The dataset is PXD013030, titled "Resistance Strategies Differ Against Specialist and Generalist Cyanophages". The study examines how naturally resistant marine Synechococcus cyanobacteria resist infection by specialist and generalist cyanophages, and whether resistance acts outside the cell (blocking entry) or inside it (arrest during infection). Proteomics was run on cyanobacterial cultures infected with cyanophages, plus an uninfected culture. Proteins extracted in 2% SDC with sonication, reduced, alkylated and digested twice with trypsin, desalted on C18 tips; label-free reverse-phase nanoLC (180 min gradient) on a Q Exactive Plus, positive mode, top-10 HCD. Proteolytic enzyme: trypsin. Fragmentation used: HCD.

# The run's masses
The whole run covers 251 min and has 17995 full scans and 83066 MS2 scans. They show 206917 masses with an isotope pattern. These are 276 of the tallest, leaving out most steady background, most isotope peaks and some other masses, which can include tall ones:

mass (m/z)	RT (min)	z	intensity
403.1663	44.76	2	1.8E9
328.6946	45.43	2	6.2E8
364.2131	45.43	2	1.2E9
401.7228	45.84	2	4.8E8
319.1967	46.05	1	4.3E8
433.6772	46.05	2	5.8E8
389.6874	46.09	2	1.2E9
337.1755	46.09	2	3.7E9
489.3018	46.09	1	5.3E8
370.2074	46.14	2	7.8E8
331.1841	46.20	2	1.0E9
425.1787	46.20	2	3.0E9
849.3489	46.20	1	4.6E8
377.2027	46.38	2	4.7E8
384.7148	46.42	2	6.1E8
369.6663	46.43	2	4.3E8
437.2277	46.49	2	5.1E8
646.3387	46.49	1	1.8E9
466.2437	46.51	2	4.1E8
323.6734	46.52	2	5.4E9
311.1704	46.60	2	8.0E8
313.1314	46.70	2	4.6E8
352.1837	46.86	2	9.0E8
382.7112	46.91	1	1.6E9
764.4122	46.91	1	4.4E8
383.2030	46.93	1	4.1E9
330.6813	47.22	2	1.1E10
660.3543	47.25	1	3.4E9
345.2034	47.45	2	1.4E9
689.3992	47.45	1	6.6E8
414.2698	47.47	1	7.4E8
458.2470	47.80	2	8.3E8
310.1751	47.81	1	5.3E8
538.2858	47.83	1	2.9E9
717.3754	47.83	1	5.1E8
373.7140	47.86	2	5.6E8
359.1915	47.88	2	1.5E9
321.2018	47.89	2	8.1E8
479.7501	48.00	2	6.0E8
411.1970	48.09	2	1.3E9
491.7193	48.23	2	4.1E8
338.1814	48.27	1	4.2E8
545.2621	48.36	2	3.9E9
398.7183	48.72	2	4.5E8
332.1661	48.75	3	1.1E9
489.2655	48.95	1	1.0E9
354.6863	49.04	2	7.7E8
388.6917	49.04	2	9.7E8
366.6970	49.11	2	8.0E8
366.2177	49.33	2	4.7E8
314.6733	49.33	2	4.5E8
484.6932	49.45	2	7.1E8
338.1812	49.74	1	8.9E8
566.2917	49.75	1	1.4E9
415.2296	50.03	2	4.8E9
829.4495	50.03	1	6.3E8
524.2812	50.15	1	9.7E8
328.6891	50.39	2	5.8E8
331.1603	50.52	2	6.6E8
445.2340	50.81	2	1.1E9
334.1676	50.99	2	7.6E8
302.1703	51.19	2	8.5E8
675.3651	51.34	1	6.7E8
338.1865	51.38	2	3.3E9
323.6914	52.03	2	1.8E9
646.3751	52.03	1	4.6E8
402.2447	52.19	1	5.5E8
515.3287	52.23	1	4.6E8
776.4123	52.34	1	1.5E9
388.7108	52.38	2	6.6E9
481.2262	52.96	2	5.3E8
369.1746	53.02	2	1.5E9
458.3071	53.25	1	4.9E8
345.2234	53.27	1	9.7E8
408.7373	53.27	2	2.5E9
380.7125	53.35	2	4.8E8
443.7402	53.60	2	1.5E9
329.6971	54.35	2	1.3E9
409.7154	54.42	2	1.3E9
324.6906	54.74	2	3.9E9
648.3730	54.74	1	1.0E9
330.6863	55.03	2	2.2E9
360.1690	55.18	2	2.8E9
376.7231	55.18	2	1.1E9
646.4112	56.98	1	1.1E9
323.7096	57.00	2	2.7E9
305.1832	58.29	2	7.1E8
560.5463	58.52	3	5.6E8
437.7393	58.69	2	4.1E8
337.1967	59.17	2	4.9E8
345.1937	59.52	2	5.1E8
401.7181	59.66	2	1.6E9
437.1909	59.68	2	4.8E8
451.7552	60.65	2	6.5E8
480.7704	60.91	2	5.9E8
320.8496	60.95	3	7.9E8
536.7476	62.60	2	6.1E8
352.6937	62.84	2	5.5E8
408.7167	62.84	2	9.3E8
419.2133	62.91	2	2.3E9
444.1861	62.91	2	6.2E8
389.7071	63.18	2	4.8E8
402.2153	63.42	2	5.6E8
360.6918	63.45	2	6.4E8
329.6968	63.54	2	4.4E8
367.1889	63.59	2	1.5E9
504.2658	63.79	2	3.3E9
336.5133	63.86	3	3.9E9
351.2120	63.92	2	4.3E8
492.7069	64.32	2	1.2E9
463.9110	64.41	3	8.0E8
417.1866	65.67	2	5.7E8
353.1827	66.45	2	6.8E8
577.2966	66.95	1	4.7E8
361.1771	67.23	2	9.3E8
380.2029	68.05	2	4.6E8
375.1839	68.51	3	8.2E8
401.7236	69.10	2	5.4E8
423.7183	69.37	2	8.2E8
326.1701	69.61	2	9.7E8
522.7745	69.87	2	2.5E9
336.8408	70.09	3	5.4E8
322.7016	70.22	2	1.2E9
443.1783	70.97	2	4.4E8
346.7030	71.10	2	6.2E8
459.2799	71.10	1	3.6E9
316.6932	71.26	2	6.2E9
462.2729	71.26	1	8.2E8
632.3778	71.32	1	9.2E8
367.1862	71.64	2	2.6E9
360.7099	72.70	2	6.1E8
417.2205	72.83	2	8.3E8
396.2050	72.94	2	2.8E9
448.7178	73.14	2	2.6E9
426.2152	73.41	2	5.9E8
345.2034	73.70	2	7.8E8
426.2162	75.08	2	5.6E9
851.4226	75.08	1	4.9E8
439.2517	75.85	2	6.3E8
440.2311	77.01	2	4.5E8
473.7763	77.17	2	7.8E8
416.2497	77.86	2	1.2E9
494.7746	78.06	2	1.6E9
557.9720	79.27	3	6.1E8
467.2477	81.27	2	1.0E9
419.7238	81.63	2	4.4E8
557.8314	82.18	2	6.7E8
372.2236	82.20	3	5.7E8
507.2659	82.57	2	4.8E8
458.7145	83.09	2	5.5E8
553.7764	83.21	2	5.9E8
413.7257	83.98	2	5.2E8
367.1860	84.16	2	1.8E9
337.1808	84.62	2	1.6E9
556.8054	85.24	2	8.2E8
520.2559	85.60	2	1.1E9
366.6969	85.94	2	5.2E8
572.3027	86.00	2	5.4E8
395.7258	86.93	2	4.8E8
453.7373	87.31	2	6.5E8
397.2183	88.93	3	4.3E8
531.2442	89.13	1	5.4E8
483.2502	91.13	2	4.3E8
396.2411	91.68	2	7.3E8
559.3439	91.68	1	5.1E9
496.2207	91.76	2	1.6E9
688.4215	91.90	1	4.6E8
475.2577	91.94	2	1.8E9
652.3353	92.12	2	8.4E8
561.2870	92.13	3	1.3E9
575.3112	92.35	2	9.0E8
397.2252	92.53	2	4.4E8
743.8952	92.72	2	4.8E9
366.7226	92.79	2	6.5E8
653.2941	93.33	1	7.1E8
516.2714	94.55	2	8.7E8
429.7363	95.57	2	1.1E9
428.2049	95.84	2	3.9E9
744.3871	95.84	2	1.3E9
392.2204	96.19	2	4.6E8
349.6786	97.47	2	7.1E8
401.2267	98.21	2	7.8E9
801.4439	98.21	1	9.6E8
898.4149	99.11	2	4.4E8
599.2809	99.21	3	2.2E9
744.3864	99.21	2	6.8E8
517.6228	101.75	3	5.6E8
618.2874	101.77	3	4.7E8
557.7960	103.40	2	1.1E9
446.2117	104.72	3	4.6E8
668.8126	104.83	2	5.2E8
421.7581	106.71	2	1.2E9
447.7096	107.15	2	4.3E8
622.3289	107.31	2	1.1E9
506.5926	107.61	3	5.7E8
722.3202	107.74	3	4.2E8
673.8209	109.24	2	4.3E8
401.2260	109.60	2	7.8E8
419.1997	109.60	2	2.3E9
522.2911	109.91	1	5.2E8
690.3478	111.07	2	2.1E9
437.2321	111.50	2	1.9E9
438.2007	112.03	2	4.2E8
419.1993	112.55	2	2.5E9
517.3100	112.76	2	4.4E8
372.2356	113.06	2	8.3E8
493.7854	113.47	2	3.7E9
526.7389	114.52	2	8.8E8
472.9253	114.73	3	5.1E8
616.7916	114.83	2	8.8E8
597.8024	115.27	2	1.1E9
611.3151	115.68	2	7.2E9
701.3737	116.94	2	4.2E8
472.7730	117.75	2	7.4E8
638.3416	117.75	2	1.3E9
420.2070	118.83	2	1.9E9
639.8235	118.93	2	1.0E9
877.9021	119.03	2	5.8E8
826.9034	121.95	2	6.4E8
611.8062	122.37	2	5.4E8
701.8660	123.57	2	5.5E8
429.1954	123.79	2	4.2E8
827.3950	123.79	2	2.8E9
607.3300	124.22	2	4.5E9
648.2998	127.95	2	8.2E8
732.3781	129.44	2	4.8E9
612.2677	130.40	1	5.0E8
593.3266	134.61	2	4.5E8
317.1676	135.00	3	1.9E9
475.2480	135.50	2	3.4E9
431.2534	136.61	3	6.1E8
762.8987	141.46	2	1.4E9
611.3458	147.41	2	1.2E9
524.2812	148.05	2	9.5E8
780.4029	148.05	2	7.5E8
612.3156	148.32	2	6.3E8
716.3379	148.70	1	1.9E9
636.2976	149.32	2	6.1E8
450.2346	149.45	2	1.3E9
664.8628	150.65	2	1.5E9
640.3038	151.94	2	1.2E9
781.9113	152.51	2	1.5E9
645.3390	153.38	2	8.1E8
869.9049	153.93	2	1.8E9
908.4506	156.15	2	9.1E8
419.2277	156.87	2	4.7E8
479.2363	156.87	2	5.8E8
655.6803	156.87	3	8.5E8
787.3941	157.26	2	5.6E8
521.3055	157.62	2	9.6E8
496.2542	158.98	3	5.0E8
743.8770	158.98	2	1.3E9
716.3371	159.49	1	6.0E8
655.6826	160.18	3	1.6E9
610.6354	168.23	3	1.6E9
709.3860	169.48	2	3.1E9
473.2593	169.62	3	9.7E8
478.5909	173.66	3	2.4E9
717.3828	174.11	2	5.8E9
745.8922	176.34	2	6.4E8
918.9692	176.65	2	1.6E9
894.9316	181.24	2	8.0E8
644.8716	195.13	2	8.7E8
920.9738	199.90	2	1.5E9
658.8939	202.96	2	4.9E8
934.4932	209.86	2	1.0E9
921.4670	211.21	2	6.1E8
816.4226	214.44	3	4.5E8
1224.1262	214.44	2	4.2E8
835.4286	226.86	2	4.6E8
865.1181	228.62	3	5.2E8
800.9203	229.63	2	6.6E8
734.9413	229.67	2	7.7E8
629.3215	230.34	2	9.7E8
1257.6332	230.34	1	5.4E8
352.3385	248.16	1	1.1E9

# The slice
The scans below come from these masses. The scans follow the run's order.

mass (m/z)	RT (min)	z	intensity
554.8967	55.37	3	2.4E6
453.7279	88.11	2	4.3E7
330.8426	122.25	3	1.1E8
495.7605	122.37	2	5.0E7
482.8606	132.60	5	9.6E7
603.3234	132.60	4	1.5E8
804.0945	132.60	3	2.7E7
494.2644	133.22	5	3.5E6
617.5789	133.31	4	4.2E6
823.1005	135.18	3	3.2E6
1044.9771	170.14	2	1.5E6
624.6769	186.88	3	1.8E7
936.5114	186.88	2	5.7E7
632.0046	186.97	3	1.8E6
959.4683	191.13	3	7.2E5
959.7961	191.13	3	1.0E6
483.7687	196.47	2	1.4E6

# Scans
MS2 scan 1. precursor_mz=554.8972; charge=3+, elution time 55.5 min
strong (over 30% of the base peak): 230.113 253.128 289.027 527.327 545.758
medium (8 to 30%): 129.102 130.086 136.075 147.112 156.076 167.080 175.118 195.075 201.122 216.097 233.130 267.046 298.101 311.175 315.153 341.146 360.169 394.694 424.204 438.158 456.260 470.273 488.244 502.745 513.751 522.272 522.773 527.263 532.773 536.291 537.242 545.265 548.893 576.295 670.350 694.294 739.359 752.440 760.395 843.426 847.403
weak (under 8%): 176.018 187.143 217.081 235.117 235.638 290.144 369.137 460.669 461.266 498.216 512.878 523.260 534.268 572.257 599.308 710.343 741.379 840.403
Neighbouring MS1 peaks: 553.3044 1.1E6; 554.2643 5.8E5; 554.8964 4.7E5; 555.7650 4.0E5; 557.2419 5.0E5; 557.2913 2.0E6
Annotation:
147.112 → y1 +K
461.266 → y3 +K(cam)E
576.295 → y4 +D
739.359 → y5 +Y
840.403 → y6 +T
572.257 → y9(2+) +TDS
694.294 → y11(2+) +DE
129.102 → y1-18
130.086 → y1-17
548.893 → parent-18(3+)
136.075 → imm. Y
Shortlist:
1. QM(ox)DETDSTYDK(cam)EK - 0.30
2. QM(ox)DETDSTYDKE(cam)K - 0.05
The peaks do not settle the modification site.

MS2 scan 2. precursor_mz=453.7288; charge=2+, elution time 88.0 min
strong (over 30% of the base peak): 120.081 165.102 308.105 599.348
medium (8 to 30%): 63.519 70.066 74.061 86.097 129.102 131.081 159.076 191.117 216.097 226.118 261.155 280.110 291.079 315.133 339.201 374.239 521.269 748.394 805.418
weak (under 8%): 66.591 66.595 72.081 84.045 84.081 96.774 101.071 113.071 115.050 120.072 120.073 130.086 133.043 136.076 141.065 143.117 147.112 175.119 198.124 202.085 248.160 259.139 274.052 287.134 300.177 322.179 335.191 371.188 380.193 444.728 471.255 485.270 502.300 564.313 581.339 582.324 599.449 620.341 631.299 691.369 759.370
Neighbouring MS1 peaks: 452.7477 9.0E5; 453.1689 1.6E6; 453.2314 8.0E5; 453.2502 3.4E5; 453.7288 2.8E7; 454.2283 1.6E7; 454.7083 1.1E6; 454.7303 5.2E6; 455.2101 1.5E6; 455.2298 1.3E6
Annotation:
147.112 → y1 +K
261.155 → y2 +N
374.239 → y3 +L
502.300 → y4 +Q
599.348 → y5 +P
300.177 → y5(2+)
380.193 → y6(2+) +C(cam)
308.105 → b2 +FC(cam)
129.102 → y1-18
130.086 → y1-17
485.270 → y4-17
582.324 → y5-17
280.110 → a2
198.124 → int(PQ-28)
226.118 → int(PQ)
339.201 → int(PQL)
70.066 → imm. P
84.045 → imm. Q-17
84.081 → imm. K-17
86.097 → imm. L/I
101.071 → imm. Q
120.081 → imm. F
133.043 → imm. C(cam)
Shortlist:
1. FC(cam)PQLNK - 0.99

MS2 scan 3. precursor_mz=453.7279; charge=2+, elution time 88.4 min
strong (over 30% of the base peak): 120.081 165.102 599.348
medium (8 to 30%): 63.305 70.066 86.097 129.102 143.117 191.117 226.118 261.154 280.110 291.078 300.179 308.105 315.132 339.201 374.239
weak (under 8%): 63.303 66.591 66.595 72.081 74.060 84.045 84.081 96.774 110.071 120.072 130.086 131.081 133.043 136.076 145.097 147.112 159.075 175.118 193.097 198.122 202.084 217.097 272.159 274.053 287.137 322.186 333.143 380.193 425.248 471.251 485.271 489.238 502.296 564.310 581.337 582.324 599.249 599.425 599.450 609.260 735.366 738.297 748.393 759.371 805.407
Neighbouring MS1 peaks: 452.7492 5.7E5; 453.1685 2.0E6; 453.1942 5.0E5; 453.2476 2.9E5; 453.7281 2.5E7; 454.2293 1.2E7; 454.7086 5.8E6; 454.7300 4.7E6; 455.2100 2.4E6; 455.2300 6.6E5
Same precursor as scan 2 and at about the same time. Shared peaks include that scan's b2, y1, y2, y3, y4, y5, y5(2+) and y6(2+).
Annotation:
147.112 → y1 +K
261.154 → y2 +N
374.239 → y3 +L
502.296 → y4 +Q
599.348 → y5 +P
300.179 → y5(2+)
380.193 → y6(2+) +C(cam)
308.105 → b2 +FC(cam)
129.102 → y1-18
130.086 → y1-17
485.271 → y4-17
582.324 → y5-17
280.110 → a2
198.122 → int(PQ-28)
226.118 → int(PQ)
339.201 → int(PQL)
70.066 → imm. P
84.045 → imm. Q-17
84.081 → imm. K-17
86.097 → imm. L/I
120.081 → imm. F
133.043 → imm. C(cam)
Shortlist:
1. FC(cam)PQLNK - 0.99

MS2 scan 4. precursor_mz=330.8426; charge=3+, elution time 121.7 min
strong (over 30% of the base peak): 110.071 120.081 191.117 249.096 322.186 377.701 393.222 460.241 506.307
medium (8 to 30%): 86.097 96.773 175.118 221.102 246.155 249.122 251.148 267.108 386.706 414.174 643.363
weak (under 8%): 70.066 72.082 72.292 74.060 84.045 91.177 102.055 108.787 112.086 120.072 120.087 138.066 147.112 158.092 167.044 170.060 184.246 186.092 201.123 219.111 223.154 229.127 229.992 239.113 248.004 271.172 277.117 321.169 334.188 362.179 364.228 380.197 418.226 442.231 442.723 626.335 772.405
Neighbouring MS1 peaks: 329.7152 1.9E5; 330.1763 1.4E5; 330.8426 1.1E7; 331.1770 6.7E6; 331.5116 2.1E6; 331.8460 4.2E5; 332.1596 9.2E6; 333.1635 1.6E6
Annotation:
175.118 → y1 +R
246.155 → y2 +A
393.222 → y3 +F
506.307 → y4 +I
643.363 → y5 +H
322.186 → y5(2+)
772.405 → y6 +E
386.706 → y6(2+)
460.241 → y7(2+) +F
219.111 → b2 +AF
158.092 → y1-17
229.127 → y2-17
626.335 → y5-17
377.701 → y6-18(2+)
191.117 → a2
223.154 → int(HI-28)
239.113 → int(EH-28)
249.096 → int(EH-18)
249.122 → int(FE-28)
251.148 → int(HI)
267.108 → int(EH)
277.117 → int(FE)
414.174 → int(FEH)
84.045 → imm. E-18
86.097 → imm. L/I
102.055 → imm. E
110.071 → imm. H
112.086 → imm. R-17
120.081 → imm. F
Shortlist:
1. AFEHIFAR - 0.99

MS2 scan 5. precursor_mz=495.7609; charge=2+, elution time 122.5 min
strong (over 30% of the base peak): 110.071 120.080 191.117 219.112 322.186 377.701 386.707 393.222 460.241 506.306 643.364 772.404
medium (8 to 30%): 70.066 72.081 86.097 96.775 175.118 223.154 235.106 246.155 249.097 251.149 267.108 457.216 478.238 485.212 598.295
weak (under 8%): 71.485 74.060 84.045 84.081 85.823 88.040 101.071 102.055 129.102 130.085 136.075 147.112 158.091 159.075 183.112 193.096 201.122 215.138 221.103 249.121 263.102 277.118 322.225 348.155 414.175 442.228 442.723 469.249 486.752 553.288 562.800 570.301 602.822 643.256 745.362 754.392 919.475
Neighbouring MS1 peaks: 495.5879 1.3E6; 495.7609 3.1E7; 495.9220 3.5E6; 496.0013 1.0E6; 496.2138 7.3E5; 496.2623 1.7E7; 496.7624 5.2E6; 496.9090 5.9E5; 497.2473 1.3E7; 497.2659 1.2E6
The same neutral mass as scan 4, at another charge. The peaks in common include that scan's y2, y3, y4, y5, y5(2+), y6, y6(2+) and y7(2+).
Annotation:
175.118 → y1 +R
246.155 → y2 +A
393.222 → y3 +F
506.306 → y4 +I
643.364 → y5 +H
322.186 → y5(2+)
772.404 → y6 +E
386.707 → y6(2+)
919.475 → y7 +F
460.241 → y7(2+)
219.112 → b2 +AF
348.155 → b3 +E
485.212 → b4 +H
598.295 → b5 +I
745.362 → b6 +F
158.091 → y1-17
754.392 → y6-18
377.701 → y6-18(2+)
191.117 → a2
457.216 → a4
570.301 → a5
486.752 → parent-18(2+)
223.154 → int(HI-28)
249.097 → int(EH-18)
249.121 → int(FE-28)
251.149 → int(HI)
267.108 → int(EH)
277.118 → int(FE)
414.175 → int(FEH)
84.045 → imm. E-18
86.097 → imm. L/I
102.055 → imm. E
110.071 → imm. H
120.080 → imm. F
Shortlist:
1. AFEHIFAR - 0.99

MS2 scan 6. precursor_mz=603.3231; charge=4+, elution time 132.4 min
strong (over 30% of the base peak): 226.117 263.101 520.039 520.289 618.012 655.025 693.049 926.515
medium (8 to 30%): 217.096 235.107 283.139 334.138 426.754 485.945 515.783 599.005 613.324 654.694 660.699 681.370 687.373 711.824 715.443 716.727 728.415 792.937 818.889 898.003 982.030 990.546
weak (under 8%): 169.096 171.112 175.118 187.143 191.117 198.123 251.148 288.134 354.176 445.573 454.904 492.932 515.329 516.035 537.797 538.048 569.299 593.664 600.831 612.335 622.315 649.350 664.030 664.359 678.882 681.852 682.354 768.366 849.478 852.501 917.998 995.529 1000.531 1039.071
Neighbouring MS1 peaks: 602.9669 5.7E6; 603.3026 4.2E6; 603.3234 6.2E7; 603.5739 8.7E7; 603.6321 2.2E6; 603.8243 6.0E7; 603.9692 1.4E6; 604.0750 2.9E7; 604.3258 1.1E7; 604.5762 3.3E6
Annotation:
175.118 → y1 +R
515.329 → y4 +QIV
715.443 → y6 +IS
852.501 → y7 +H
426.754 → y7(2+)
600.831 → y10(2+) +PNH
678.882 → y11(2+) +R
728.415 → y12(2+) +V
485.945 → y12(3+)
792.937 → y13(2+) +E
849.478 → y14(2+) +I
898.003 → y15(2+) +P
599.005 → y15(3+)
926.515 → y16(2+) +G
618.012 → y16(3+)
990.546 → y17(2+) +Q
660.699 → y17(3+)
1039.071 → y18(2+) +P
693.049 → y18(3+)
520.039 → y18(4+)
716.727 → y19(3+) +A
537.797 → y19(4+)
263.101 → b2 +FD
334.138 → b3 +A
917.998 → y16-17(2+)
982.030 → y17-17(2+)
235.107 → a2
169.096 → int(AP)
198.123 → int(PQ-28)
226.117 → int(PQ)
251.148 → int(HI)
283.139 → int(PQG)
354.176 → int(APQG)
622.315 → int(PQGPIE)
520.289 → y18(4+) iso1
538.048 → y19(4+) iso1
Shortlist:
1. FDAPQGPIEVRPNHHISQIVR - 0.99

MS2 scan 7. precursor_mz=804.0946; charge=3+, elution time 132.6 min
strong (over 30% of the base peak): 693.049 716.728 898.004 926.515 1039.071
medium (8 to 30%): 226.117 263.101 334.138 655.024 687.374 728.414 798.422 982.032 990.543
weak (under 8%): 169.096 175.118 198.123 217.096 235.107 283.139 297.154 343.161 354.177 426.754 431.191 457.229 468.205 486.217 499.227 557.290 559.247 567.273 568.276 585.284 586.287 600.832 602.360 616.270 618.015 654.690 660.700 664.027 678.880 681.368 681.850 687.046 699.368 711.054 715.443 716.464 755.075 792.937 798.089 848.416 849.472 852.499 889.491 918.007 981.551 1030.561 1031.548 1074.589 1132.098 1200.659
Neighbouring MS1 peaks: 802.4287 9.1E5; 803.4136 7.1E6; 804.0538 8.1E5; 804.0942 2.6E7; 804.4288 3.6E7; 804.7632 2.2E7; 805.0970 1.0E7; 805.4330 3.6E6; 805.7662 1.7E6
Same neutral mass as scan 6, in a different charge state and at about the same time. Shared peaks include scan 6's y13(2+), y14(2+), y15(2+), y16(2+), y17(2+), y18(2+), y18(3+) and y19(3+).
Annotation:
175.118 → y1 +R
602.360 → y5
715.443 → y6 +I
852.499 → y7 +H
426.754 → y7(2+)
1200.659 → y10 +PNH
600.832 → y10(2+)
678.880 → y11(2+) +R
728.414 → y12(2+) +V
792.937 → y13(2+) +E
849.472 → y14(2+) +I
898.004 → y15(2+) +P
926.515 → y16(2+) +G
990.543 → y17(2+) +Q
1039.071 → y18(2+) +P
693.049 → y18(3+)
1074.589 → y19(2+) +A
716.728 → y19(3+)
1132.098 → y20(2+) +D
755.075 → y20(3+)
263.101 → b2 +FD
334.138 → b3 +A
431.191 → b4 +P
559.247 → b5 +Q
616.270 → b6 +G
848.416 → b15(2+)
889.491 → y15-17(2+)
918.007 → y16-17(2+)
982.032 → y17-17(2+)
1030.561 → y18-17(2+)
235.107 → a2
798.089 → parent-18(3+)
798.422 → parent-17(3+)
169.096 → int(AP)
198.123 → int(PQ-28)
226.117 → int(PQ)
283.139 → int(PQG)
297.154 → int(APQ)
354.177 → int(APQG)
486.217 → int(PNHH)
Shortlist:
1. FDAPQGPIEVRPNHHISQIVR - 0.99

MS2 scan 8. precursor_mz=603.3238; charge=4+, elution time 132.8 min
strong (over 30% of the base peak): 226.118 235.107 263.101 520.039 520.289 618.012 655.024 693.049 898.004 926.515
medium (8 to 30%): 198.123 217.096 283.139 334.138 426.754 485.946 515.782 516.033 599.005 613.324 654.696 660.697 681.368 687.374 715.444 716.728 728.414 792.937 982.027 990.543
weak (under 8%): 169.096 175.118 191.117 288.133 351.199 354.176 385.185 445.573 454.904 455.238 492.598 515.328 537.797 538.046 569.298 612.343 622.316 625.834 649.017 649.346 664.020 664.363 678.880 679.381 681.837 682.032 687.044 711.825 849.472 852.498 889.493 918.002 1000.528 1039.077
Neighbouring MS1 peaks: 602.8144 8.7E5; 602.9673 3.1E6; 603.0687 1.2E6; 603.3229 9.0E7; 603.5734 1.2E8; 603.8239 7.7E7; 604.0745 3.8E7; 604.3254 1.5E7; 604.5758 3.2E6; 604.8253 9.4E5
Same precursor as scan 6 and at about the same time. Shared peaks include scan 6's y16(3+), y17(2+), y17(3+), y18(2+), y18(3+), y18(4+), y19(3+) and y19(4+).
Annotation:
175.118 → y1 +R
515.328 → y4 +QIV
715.444 → y6 +IS
852.498 → y7 +H
426.754 → y7(2+)
678.880 → y11(2+)
728.414 → y12(2+) +V
485.946 → y12(3+)
792.937 → y13(2+) +E
849.472 → y14(2+) +I
898.004 → y15(2+) +P
599.005 → y15(3+)
926.515 → y16(2+) +G
618.012 → y16(3+)
990.543 → y17(2+) +Q
660.697 → y17(3+)
1039.077 → y18(2+) +P
693.049 → y18(3+)
520.039 → y18(4+)
716.728 → y19(3+) +A
537.797 → y19(4+)
263.101 → b2 +FD
334.138 → b3 +A
889.493 → y15-17(2+)
918.002 → y16-17(2+)
982.027 → y17-17(2+)
235.107 → a2
169.096 → int(AP)
198.123 → int(PQ-28)
226.118 → int(PQ)
283.139 → int(PQG)
354.176 → int(APQG)
622.316 → int(PQGPIE)
520.289 → y18(4+) iso1
538.046 → y19(4+) iso1
679.381 → y11(2+) iso1
Shortlist:
1. FDAPQGPIEVRPNHHISQIVR - 0.99

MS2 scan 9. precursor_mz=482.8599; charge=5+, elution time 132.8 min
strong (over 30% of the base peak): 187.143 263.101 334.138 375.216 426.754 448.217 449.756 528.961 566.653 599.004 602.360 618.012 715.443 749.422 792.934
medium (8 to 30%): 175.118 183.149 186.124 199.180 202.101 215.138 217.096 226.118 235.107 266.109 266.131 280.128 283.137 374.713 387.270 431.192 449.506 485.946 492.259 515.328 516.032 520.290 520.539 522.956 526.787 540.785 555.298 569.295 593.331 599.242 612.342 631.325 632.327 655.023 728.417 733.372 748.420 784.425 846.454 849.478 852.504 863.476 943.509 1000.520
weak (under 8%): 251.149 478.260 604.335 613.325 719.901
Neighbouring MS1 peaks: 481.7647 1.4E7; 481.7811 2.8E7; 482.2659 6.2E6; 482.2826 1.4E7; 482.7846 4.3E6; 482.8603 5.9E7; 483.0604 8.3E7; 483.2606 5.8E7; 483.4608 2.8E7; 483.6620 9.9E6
The same neutral mass as scan 6, at another charge and at about the same time. Recurring here: that scan's y7, y7(2+), y12(2+), y12(3+), y13(2+), y14(2+), y15(3+) and y16(3+).
Annotation:
175.118 → y1 +R
387.270 → y3 +IV
515.328 → y4 +Q
602.360 → y5 +S
715.443 → y6 +I
852.504 → y7 +H
426.754 → y7(2+)
728.417 → y12(2+)
485.946 → y12(3+)
792.934 → y13(2+) +E
528.961 → y13(3+)
849.478 → y14(2+) +I
566.653 → y14(3+)
599.004 → y15(3+) +P
618.012 → y16(3+) +G
263.101 → b2 +FD
334.138 → b3 +A
431.192 → b4 +P
719.901 → y12-17(2+)
784.425 → y13-17(2+)
599.242 → b6-17
235.107 → a2
226.118 → int(PQ)
251.149 → int(HI)
283.137 → int(PQG)
Shortlist:
1. FDAPQGPIEVRPNHHISQIVR - 0.99

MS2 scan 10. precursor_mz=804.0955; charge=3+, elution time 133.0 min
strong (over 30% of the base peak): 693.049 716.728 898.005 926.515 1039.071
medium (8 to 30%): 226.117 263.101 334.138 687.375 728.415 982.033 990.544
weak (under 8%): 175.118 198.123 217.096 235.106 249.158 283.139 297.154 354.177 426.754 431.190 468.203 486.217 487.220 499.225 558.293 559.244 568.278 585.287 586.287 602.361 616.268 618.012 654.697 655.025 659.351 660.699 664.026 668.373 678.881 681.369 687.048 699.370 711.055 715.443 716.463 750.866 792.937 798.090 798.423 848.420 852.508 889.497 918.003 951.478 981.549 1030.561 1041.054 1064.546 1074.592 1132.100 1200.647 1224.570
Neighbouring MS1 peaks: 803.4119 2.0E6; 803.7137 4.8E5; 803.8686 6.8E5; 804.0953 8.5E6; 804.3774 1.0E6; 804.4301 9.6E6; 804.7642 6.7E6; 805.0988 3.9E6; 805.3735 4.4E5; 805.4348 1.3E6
Same neutral mass as scan 6, at another charge. The peaks in common include scan 6's y12(2+), y13(2+), y15(2+), y16(2+), y17(2+), y18(2+), y18(3+) and y19(3+).
Annotation:
175.118 → y1 +R
602.361 → y5
715.443 → y6 +I
852.508 → y7 +H
426.754 → y7(2+)
1200.647 → y10 +PNH
678.881 → y11(2+) +R
728.415 → y12(2+) +V
792.937 → y13(2+) +E
898.005 → y15(2+) +PI
926.515 → y16(2+) +G
990.544 → y17(2+) +Q
1039.071 → y18(2+) +P
693.049 → y18(3+)
1074.592 → y19(2+) +A
716.728 → y19(3+)
1132.100 → y20(2+) +D
263.101 → b2 +FD
334.138 → b3 +A
431.190 → b4 +P
559.244 → b5 +Q
616.268 → b6 +G
848.420 → b15(2+)
889.497 → y15-17(2+)
918.003 → y16-17(2+)
982.033 → y17-17(2+)
1030.561 → y18-17(2+)
235.106 → a2
798.090 → parent-18(3+)
798.423 → parent-17(3+)
198.123 → int(PQ-28)
226.117 → int(PQ)
283.139 → int(PQG)
297.154 → int(APQ)
354.177 → int(APQG)
486.217 → int(PNHH)
Shortlist:
1. FDAPQGPIEVRPNHHISQIVR - 0.99

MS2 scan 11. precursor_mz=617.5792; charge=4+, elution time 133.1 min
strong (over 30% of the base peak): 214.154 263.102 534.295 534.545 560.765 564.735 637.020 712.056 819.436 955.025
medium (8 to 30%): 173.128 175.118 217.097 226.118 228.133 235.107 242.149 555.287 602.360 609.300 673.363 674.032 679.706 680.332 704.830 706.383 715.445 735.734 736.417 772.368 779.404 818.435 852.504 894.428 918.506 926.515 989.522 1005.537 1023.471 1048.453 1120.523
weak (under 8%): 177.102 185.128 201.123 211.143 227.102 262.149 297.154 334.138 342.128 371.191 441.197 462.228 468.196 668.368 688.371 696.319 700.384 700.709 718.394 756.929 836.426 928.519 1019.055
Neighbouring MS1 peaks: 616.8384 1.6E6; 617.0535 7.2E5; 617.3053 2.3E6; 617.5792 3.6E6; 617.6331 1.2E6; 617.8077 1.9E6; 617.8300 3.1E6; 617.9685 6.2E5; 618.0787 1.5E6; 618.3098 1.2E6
Relative to scan 8, the neutral mass is about 57.02 Da heavier. The peaks in common include scan 8's b2, b3, y1, y6 and y7. Moved by the same mass, divided by the ion's charge: scan 8's y12(2+) to 756.929, y15(2+) to 926.515, y16(2+) to 955.025, y16(3+) to 637.020, y17(2+) to 1019.055.
Annotation:
175.118 → y1 +R
602.360 → y5
715.445 → y6 +I
852.504 → y7 +H
756.929 → y12(2+)
926.515 → y15(2+) +PIE
955.025 → y16(2+) +G
637.020 → y16(3+)
1019.055 → y17(2+) +Q
679.706 → y17(3+)
712.056 → y18(3+) +P
534.295 → y18(4+)
735.734 → y19(3+) +A
263.102 → b2 +FD
334.138 → b3 +A
235.107 → a2
297.154 → int(APQ)
534.545 → y18(4+) iso1
Shortlist:
1. FDAPQGPIEVRPNH(cam)HISQIVR - 0.60

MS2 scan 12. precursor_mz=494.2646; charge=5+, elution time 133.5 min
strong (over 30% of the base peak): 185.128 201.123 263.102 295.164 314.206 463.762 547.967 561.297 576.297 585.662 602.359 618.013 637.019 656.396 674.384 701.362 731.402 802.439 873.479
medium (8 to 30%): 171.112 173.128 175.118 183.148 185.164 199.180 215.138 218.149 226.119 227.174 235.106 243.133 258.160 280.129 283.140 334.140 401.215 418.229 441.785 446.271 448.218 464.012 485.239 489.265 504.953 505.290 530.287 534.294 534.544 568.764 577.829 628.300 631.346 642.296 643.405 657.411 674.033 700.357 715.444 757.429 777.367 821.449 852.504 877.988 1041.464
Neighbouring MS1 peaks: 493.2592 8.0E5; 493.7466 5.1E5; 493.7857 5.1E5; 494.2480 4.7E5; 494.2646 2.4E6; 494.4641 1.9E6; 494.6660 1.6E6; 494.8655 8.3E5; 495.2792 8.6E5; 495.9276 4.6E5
Relative to scan 8, the neutral mass is about 57.02 Da heavier. Recurring here: scan 8's b2, b3, y1, y6 and y7. Moved by the same mass, divided by the ion's charge: that scan's y12(3+) to 504.953, y13(2+) to 821.449, y14(2+) to 877.988, y15(3+) to 618.013, y16(3+) to 637.019.
Annotation:
175.118 → y1 +R
602.359 → y5
715.444 → y6 +I
852.504 → y7 +H
504.953 → y12(3+)
821.449 → y13(2+) +E
547.967 → y13(3+)
877.988 → y14(2+) +I
585.662 → y14(3+)
618.013 → y15(3+) +P
637.019 → y16(3+) +G
263.102 → b2 +FD
334.140 → b3 +A
235.106 → a2
283.140 → int(PQG)
505.290 → y12(3+) iso1
Shortlist:
1. FDAPQGPIEVRPNH(cam)HISQIVR - 0.50
2. FDAPQGPIE(cam)VRPNHHISQIVR - 0.15
The peaks do not settle the modification site.

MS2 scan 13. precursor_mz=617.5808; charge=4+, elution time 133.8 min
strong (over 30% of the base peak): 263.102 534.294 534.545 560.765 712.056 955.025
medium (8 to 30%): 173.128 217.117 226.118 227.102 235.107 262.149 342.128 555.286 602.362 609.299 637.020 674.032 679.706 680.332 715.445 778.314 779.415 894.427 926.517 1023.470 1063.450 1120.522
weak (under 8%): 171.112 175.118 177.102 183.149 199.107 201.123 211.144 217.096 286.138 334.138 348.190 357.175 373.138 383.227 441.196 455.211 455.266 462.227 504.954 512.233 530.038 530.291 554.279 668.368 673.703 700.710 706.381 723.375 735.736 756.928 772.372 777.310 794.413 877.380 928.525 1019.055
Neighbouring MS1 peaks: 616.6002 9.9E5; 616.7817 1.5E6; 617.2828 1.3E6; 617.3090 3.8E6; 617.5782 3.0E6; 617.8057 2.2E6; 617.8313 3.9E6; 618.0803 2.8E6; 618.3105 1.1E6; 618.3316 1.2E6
Relative to scan 8, this peptide measures about 57.03 Da heavier. The peaks in common include scan 8's b2, b3, y1 and y6. Shifted by that mass, divided by the ion's charge: that scan's y7(2+) to 455.266, y12(2+) to 756.928, y12(3+) to 504.954, y15(2+) to 926.517, y16(2+) to 955.025.
Annotation:
175.118 → y1 +R
602.362 → y5
715.445 → y6 +I
455.266 → y7(2+) +H(cam)
756.928 → y12(2+)
504.954 → y12(3+)
926.517 → y15(2+) +PIE
955.025 → y16(2+) +G
637.020 → y16(3+)
1019.055 → y17(2+) +Q
679.706 → y17(3+)
712.056 → y18(3+) +P
534.294 → y18(4+)
735.736 → y19(3+) +A
263.102 → b2 +FD
334.138 → b3 +A
235.107 → a2
534.545 → y18(4+) iso1
Shortlist:
1. FDAPQGPIEVRPNHH(cam)ISQIVR - 0.65
2. FDAPQGPIEVRPNH(cam)HISQIVR - 0.10
The peaks do not settle the modification site.

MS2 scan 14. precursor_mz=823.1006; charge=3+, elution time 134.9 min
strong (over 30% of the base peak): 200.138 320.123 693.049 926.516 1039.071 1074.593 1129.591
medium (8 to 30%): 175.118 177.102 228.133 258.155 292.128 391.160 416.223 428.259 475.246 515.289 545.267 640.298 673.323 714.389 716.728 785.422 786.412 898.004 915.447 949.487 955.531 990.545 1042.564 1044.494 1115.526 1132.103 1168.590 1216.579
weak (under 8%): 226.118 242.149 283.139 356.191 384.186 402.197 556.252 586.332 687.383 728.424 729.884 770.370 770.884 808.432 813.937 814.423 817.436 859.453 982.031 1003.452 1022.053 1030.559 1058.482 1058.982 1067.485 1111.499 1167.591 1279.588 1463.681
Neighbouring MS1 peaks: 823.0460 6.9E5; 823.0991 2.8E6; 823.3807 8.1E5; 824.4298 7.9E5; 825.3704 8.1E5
Annotation:
175.118 → y1 +R
898.004 → y15(2+)
926.516 → y16(2+) +G
990.545 → y17(2+) +Q
1039.071 → y18(2+) +P
693.049 → y18(3+)
1074.593 → y19(2+) +A
716.728 → y19(3+)
1132.103 → y20(2+) +D
320.123 → b2 +(cam)-FD
391.160 → b3 +A
982.031 → y17-17(2+)
1030.559 → y18-17(2+)
177.102 → a1
292.128 → a2
226.118 → int(PQ)
242.149 → int(QI)
283.139 → int(PQG)
Shortlist:
1. (cam)-FDAPQGPIEVRPNHHISQIVR - 0.30

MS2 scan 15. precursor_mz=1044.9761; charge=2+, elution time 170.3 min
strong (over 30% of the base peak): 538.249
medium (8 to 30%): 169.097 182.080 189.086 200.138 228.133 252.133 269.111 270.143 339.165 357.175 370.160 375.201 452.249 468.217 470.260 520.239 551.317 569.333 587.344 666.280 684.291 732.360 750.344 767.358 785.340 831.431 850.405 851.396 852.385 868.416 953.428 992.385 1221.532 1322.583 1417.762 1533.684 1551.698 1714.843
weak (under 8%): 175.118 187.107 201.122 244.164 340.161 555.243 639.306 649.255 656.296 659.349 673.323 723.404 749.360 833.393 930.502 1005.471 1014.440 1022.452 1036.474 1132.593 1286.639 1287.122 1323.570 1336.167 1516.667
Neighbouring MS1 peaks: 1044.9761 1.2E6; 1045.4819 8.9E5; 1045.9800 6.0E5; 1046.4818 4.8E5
Annotation:
182.080 → y1 +Y
269.111 → y2 +S
370.160 → y3 +T
538.249 → y5 +PA
1221.532 → y11
1322.583 → y12 +T
228.133 → b2 +NI
375.201 → b3 +F
639.306 → b5 +YT
868.416 → b8 +GAT
1551.698 → b14
520.239 → y5-18
749.360 → b7-18
750.344 → b7-17
850.405 → b8-18
851.396 → b8-17
1533.684 → b14-18
200.138 → a2
169.097 → int(PA)
189.086 → int(TS)
252.133 → int(ATP-18)
270.143 → int(ATP)
340.161 → int(PNQ)
357.175 → int(PATS)
468.217 → int(PNQQ)
684.291 → int(PNQQSE)
Shortlist:
1. NIFYTGATPNQQSEPATSY - 0.98

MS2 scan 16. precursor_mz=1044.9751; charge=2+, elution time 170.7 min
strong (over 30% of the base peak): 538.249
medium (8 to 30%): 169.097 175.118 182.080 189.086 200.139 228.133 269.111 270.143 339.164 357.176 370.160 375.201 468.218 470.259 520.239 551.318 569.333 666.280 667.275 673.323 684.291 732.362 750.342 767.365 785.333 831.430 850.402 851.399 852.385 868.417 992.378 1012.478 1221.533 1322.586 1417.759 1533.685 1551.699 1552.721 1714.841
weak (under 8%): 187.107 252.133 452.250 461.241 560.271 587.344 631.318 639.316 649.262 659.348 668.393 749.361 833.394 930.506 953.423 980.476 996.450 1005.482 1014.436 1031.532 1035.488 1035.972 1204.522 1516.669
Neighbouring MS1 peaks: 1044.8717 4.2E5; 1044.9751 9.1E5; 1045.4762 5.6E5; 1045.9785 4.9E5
Same precursor as scan 15 and at about the same time. Recurring here: that scan's b8, b14, y1, y2, y3, y5, y11 and y12.
Annotation:
182.080 → y1 +Y
269.111 → y2 +S
370.160 → y3 +T
538.249 → y5 +PA
1221.533 → y11
1322.586 → y12 +T
228.133 → b2 +NI
375.201 → b3 +F
639.316 → b5 +YT
767.365 → b7 +GA
868.417 → b8 +T
1551.699 → b14
520.239 → y5-18
749.361 → b7-18
750.342 → b7-17
850.402 → b8-18
1533.685 → b14-18
200.139 → a2
1035.972 → parent-18(2+)
169.097 → int(PA)
189.086 → int(TS)
252.133 → int(ATP-18)
270.143 → int(ATP)
357.176 → int(PATS)
468.218 → int(PNQQ)
684.291 → int(PNQQSE)
Shortlist:
1. NIFYTGATPNQQSEPATSY - 0.98

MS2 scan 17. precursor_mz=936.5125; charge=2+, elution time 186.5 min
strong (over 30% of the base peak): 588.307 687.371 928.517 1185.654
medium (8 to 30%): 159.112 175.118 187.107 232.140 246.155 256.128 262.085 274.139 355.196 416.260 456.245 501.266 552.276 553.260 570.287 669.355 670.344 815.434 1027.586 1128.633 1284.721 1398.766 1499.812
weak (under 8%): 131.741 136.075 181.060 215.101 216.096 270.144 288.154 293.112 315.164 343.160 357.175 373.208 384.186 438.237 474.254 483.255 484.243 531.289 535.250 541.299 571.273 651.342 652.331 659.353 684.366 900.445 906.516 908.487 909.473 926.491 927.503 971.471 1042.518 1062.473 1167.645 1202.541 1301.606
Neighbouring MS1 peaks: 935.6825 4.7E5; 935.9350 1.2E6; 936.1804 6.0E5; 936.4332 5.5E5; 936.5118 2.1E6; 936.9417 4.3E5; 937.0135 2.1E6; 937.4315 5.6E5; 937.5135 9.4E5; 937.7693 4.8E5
Annotation:
175.118 → y1 +R
246.155 → y2 +A
416.260 → y4 +GI
531.289 → y5 +D
815.434 → y8 +QVG
928.517 → y9 +L
1027.586 → y10 +V
1128.633 → y11 +T
1398.766 → y14 +NVG
1499.812 → y15 +T
187.107 → b2 +SV
274.139 → b3 +S
373.208 → b4 +V
474.254 → b5 +T
687.371 → b7 +NV
1185.654 → b12
1284.721 → b13 +V
256.128 → b3-18
355.196 → b4-18
456.245 → b5-18
570.287 → b6-18
571.273 → b6-17
669.355 → b7-18
670.344 → b7-17
926.491 → b10-18
159.112 → a2
927.503 → parent-18(2+)
216.096 → int(TN)
270.144 → int(SVT-18)
288.154 → int(SVT)
315.164 → int(VTN)
343.160 → int(GDGI)
357.175 → int(DGIA)
Shortlist:
1. SVSVTNVGTVLQVGDGIAR - 0.99

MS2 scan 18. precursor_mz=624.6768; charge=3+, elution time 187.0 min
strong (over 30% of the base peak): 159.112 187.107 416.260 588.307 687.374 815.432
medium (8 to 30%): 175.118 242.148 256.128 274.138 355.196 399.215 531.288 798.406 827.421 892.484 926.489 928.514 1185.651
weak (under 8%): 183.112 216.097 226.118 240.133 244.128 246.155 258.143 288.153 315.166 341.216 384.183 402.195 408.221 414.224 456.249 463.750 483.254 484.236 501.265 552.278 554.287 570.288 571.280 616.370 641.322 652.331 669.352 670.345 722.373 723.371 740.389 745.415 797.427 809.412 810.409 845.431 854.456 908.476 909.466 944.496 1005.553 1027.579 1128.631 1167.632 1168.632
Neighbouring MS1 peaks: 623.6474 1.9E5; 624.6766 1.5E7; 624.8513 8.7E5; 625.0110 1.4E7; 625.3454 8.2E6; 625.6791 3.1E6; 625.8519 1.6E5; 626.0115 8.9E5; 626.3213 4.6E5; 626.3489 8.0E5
Same neutral mass as scan 17, at another charge and at about the same time. Shared peaks include that scan's y1, y2, y4, y5, y8, y9, y10 and y11.
Annotation:
175.118 → y1 +R
246.155 → y2 +A
416.260 → y4 +GI
531.288 → y5 +D
815.432 → y8 +QVG
408.221 → y8(2+)
928.514 → y9 +L
1027.579 → y10 +V
1128.631 → y11 +T
187.107 → b2 +SV
274.138 → b3 +S
845.431 → b9
944.496 → b10 +V
1185.651 → b12 +LQ
797.427 → y8-18
798.406 → y8-17
399.215 → y8-18(2+)
256.128 → b3-18
355.196 → b4-18
456.249 → b5-18
570.288 → b6-18
669.352 → b7-18
670.345 → b7-17
827.421 → b9-18
926.489 → b10-18
1167.632 → b12-18
159.112 → a2
216.097 → int(TN)
240.133 → int(VGT-18)
242.148 → int(LQ)
258.143 → int(VGT)
288.153 → int(SVT)
315.166 → int(VTN)
341.216 → int(VLQ)
402.195 → int(SVTN)
1168.632 → b12-18 iso1
Shortlist:
1. SVSVTNVGTVLQVGDGIAR - 0.99

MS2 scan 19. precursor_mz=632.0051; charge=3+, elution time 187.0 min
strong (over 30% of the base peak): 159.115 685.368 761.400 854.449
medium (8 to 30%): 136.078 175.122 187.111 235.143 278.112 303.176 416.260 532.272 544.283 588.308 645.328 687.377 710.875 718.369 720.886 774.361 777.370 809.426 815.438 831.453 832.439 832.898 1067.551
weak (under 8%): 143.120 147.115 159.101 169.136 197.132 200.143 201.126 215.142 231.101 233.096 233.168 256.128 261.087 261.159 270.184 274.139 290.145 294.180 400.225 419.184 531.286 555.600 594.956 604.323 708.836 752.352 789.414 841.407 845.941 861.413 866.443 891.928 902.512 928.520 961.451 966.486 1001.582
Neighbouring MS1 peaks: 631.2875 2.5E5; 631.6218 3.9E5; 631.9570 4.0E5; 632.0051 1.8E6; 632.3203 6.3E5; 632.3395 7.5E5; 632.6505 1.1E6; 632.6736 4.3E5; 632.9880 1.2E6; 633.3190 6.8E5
Annotation: -
Shortlist: no peptide assigned

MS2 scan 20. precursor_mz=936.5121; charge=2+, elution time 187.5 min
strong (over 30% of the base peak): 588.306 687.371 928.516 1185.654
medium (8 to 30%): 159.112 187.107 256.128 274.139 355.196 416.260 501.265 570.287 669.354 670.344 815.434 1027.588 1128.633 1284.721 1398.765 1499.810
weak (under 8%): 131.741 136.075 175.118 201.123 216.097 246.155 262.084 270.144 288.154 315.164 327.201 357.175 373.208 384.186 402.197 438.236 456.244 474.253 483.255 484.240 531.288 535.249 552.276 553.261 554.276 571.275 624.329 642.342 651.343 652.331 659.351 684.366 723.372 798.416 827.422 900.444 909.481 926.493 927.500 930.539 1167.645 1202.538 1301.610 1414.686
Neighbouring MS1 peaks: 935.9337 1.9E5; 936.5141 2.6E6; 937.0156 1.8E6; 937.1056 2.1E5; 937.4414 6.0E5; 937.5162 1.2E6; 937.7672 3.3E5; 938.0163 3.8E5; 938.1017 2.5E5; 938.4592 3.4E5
Same precursor as scan 17. Recurring here: that scan's y4, y5, y8, y9, y10, y11, y14 and y15.
Annotation:
175.118 → y1 +R
246.155 → y2 +A
416.260 → y4 +GI
531.288 → y5 +D
815.434 → y8 +QVG
928.516 → y9 +L
1027.588 → y10 +V
1128.633 → y11 +T
1398.765 → y14 +NVG
1499.810 → y15 +T
187.107 → b2 +SV
274.139 → b3 +S
373.208 → b4 +V
474.253 → b5 +T
687.371 → b7 +NV
1185.654 → b12
1284.721 → b13 +V
798.416 → y8-17
256.128 → b3-18
355.196 → b4-18
456.244 → b5-18
570.287 → b6-18
571.275 → b6-17
669.354 → b7-18
670.344 → b7-17
827.422 → b9-18
926.493 → b10-18
1167.645 → b12-18
159.112 → a2
927.500 → parent-18(2+)
201.123 → int(VT)
216.097 → int(TN)
270.144 → int(SVT-18)
288.154 → int(SVT)
315.164 → int(VTN)
357.175 → int(DGIA)
402.197 → int(SVTN)
Shortlist:
1. SVSVTNVGTVLQVGDGIAR - 0.99

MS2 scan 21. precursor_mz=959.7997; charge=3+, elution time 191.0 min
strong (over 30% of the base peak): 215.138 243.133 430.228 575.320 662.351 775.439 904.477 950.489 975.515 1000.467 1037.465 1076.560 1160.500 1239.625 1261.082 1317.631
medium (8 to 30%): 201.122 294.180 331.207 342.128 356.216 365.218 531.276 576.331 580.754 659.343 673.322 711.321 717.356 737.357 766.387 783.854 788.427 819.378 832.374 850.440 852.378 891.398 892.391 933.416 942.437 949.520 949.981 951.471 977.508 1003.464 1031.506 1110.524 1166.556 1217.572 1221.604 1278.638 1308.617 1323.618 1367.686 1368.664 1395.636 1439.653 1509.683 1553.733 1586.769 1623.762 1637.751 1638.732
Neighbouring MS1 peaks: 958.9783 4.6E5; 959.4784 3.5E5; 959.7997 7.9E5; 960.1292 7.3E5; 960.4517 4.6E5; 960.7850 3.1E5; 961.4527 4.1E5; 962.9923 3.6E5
Annotation:
575.320 → y5
662.351 → y6 +S
775.439 → y7 +I
904.477 → y8 +E
975.515 → y9 +A
1076.560 → y10 +T
1239.625 → y11 +Y
1367.686 → y13 +GA
1553.733 → y15 +GE
1003.464 → y18(2+) +HWE
1217.572 → y22(2+)
1261.082 → y23(2+) +S
1317.631 → y24(2+) +L
243.133 → b2 +LE
356.216 → b3 +L
1323.618 → b11
1509.683 → b13 +GE
783.854 → b14(2+) +G
1637.751 → b15 +A
819.378 → b15(2+)
1221.604 → y11-18
1308.617 → y24-18(2+)
892.391 → b16-17(2+)
215.138 → a2
201.122 → int(LS)
Shortlist:
1. LELSSQNVHWEGEGAYTAEISPSMLK isolated at M+1 - 0.99

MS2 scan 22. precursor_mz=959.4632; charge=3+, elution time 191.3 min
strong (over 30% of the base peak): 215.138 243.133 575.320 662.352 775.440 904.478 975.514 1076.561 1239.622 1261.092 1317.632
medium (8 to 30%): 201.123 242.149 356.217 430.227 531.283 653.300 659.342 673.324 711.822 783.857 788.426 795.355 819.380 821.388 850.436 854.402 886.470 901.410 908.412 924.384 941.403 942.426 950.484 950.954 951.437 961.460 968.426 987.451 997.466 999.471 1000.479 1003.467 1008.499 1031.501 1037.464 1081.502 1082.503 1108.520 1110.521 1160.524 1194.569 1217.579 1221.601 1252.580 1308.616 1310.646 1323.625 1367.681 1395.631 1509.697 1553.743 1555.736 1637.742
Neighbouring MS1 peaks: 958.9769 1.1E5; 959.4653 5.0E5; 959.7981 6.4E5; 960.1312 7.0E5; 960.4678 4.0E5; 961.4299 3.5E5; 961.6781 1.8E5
Annotation:
575.320 → y5
662.352 → y6 +S
775.440 → y7 +I
904.478 → y8 +E
975.514 → y9 +A
1076.561 → y10 +T
1239.622 → y11 +Y
1310.646 → y12 +A
1367.681 → y13 +G
1553.743 → y15 +GE
1003.467 → y18(2+) +HWE
1217.579 → y22(2+)
1261.092 → y23(2+) +S
1317.632 → y24(2+) +L
243.133 → b2 +LE
356.217 → b3 +L
1008.499 → b9
1194.569 → b10 +W
1323.625 → b11 +E
1509.697 → b13 +GE
783.857 → b14(2+) +G
1637.742 → b15 +A
819.380 → b15(2+)
951.437 → b17(2+) +YT
886.470 → y8-18
1221.601 → y11-18
1252.580 → y23-17(2+)
1308.616 → y24-18(2+)
942.426 → b17-18(2+)
215.138 → a2
201.123 → int(LS)
Shortlist:
1. LELSSQNVHWEGEGAYTAEISPSMLK - 0.99

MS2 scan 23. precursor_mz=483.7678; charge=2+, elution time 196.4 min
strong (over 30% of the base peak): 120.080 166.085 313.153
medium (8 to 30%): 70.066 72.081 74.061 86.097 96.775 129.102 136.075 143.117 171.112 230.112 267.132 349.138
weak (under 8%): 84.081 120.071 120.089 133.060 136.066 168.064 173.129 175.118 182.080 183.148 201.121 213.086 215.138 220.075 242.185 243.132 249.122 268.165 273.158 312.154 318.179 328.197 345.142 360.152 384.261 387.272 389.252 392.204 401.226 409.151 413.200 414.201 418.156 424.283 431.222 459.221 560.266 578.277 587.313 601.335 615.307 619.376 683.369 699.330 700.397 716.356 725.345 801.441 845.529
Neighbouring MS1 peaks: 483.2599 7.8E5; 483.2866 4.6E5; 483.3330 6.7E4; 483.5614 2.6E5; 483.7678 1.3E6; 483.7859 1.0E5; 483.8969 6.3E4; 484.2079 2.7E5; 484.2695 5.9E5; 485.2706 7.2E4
Annotation:
166.085 → y1 +F
267.132 → y2 +T
578.277 → y5 +PDV
725.345 → y6 +F
242.185 → b2 +LK
389.252 → b3 +F
601.335 → b5 +PD
700.397 → b6 +V
801.441 → b7 +T
401.226 → b7(2+)
249.122 → y2-18
560.266 → y5-18
683.369 → b6-17
173.129 → int(VT-28)
201.121 → int(VT)
213.086 → int(PD)
312.154 → int(PDV)
360.152 → int(FPD)
413.200 → int(PDVT)
459.221 → int(FPDV)
70.066 → imm. P
72.081 → imm. V
74.061 → imm. T
84.081 → imm. K-17
86.097 → imm. L/I
120.080 → imm. F
Shortlist:
1. LKFPDVTF - 0.95

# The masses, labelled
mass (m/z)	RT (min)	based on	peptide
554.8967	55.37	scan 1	QM(ox)DETDSTYDK(cam)EK (only a guess)
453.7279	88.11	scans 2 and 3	FC(cam)PQLNK
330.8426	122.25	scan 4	AFEHIFAR
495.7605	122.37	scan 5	AFEHIFAR
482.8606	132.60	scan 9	FDAPQGPIEVRPNHHISQIVR
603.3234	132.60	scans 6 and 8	FDAPQGPIEVRPNHHISQIVR
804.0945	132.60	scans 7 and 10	FDAPQGPIEVRPNHHISQIVR
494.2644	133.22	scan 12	FDAPQGPIEVRPNH(cam)HISQIVR (uncertain)
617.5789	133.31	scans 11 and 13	FDAPQGPIEVRPNHH(cam)ISQIVR (uncertain)
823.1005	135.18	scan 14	(cam)-FDAPQGPIEVRPNHHISQIVR (only a guess)
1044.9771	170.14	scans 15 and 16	NIFYTGATPNQQSEPATSY
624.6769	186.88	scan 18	SVSVTNVGTVLQVGDGIAR
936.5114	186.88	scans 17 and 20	SVSVTNVGTVLQVGDGIAR
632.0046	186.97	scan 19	not assigned
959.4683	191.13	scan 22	LELSSQNVHWEGEGAYTAEISPSMLK
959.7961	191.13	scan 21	LELSSQNVHWEGEGAYTAEISPSMLK isolated at M+1
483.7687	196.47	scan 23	LKFPDVTF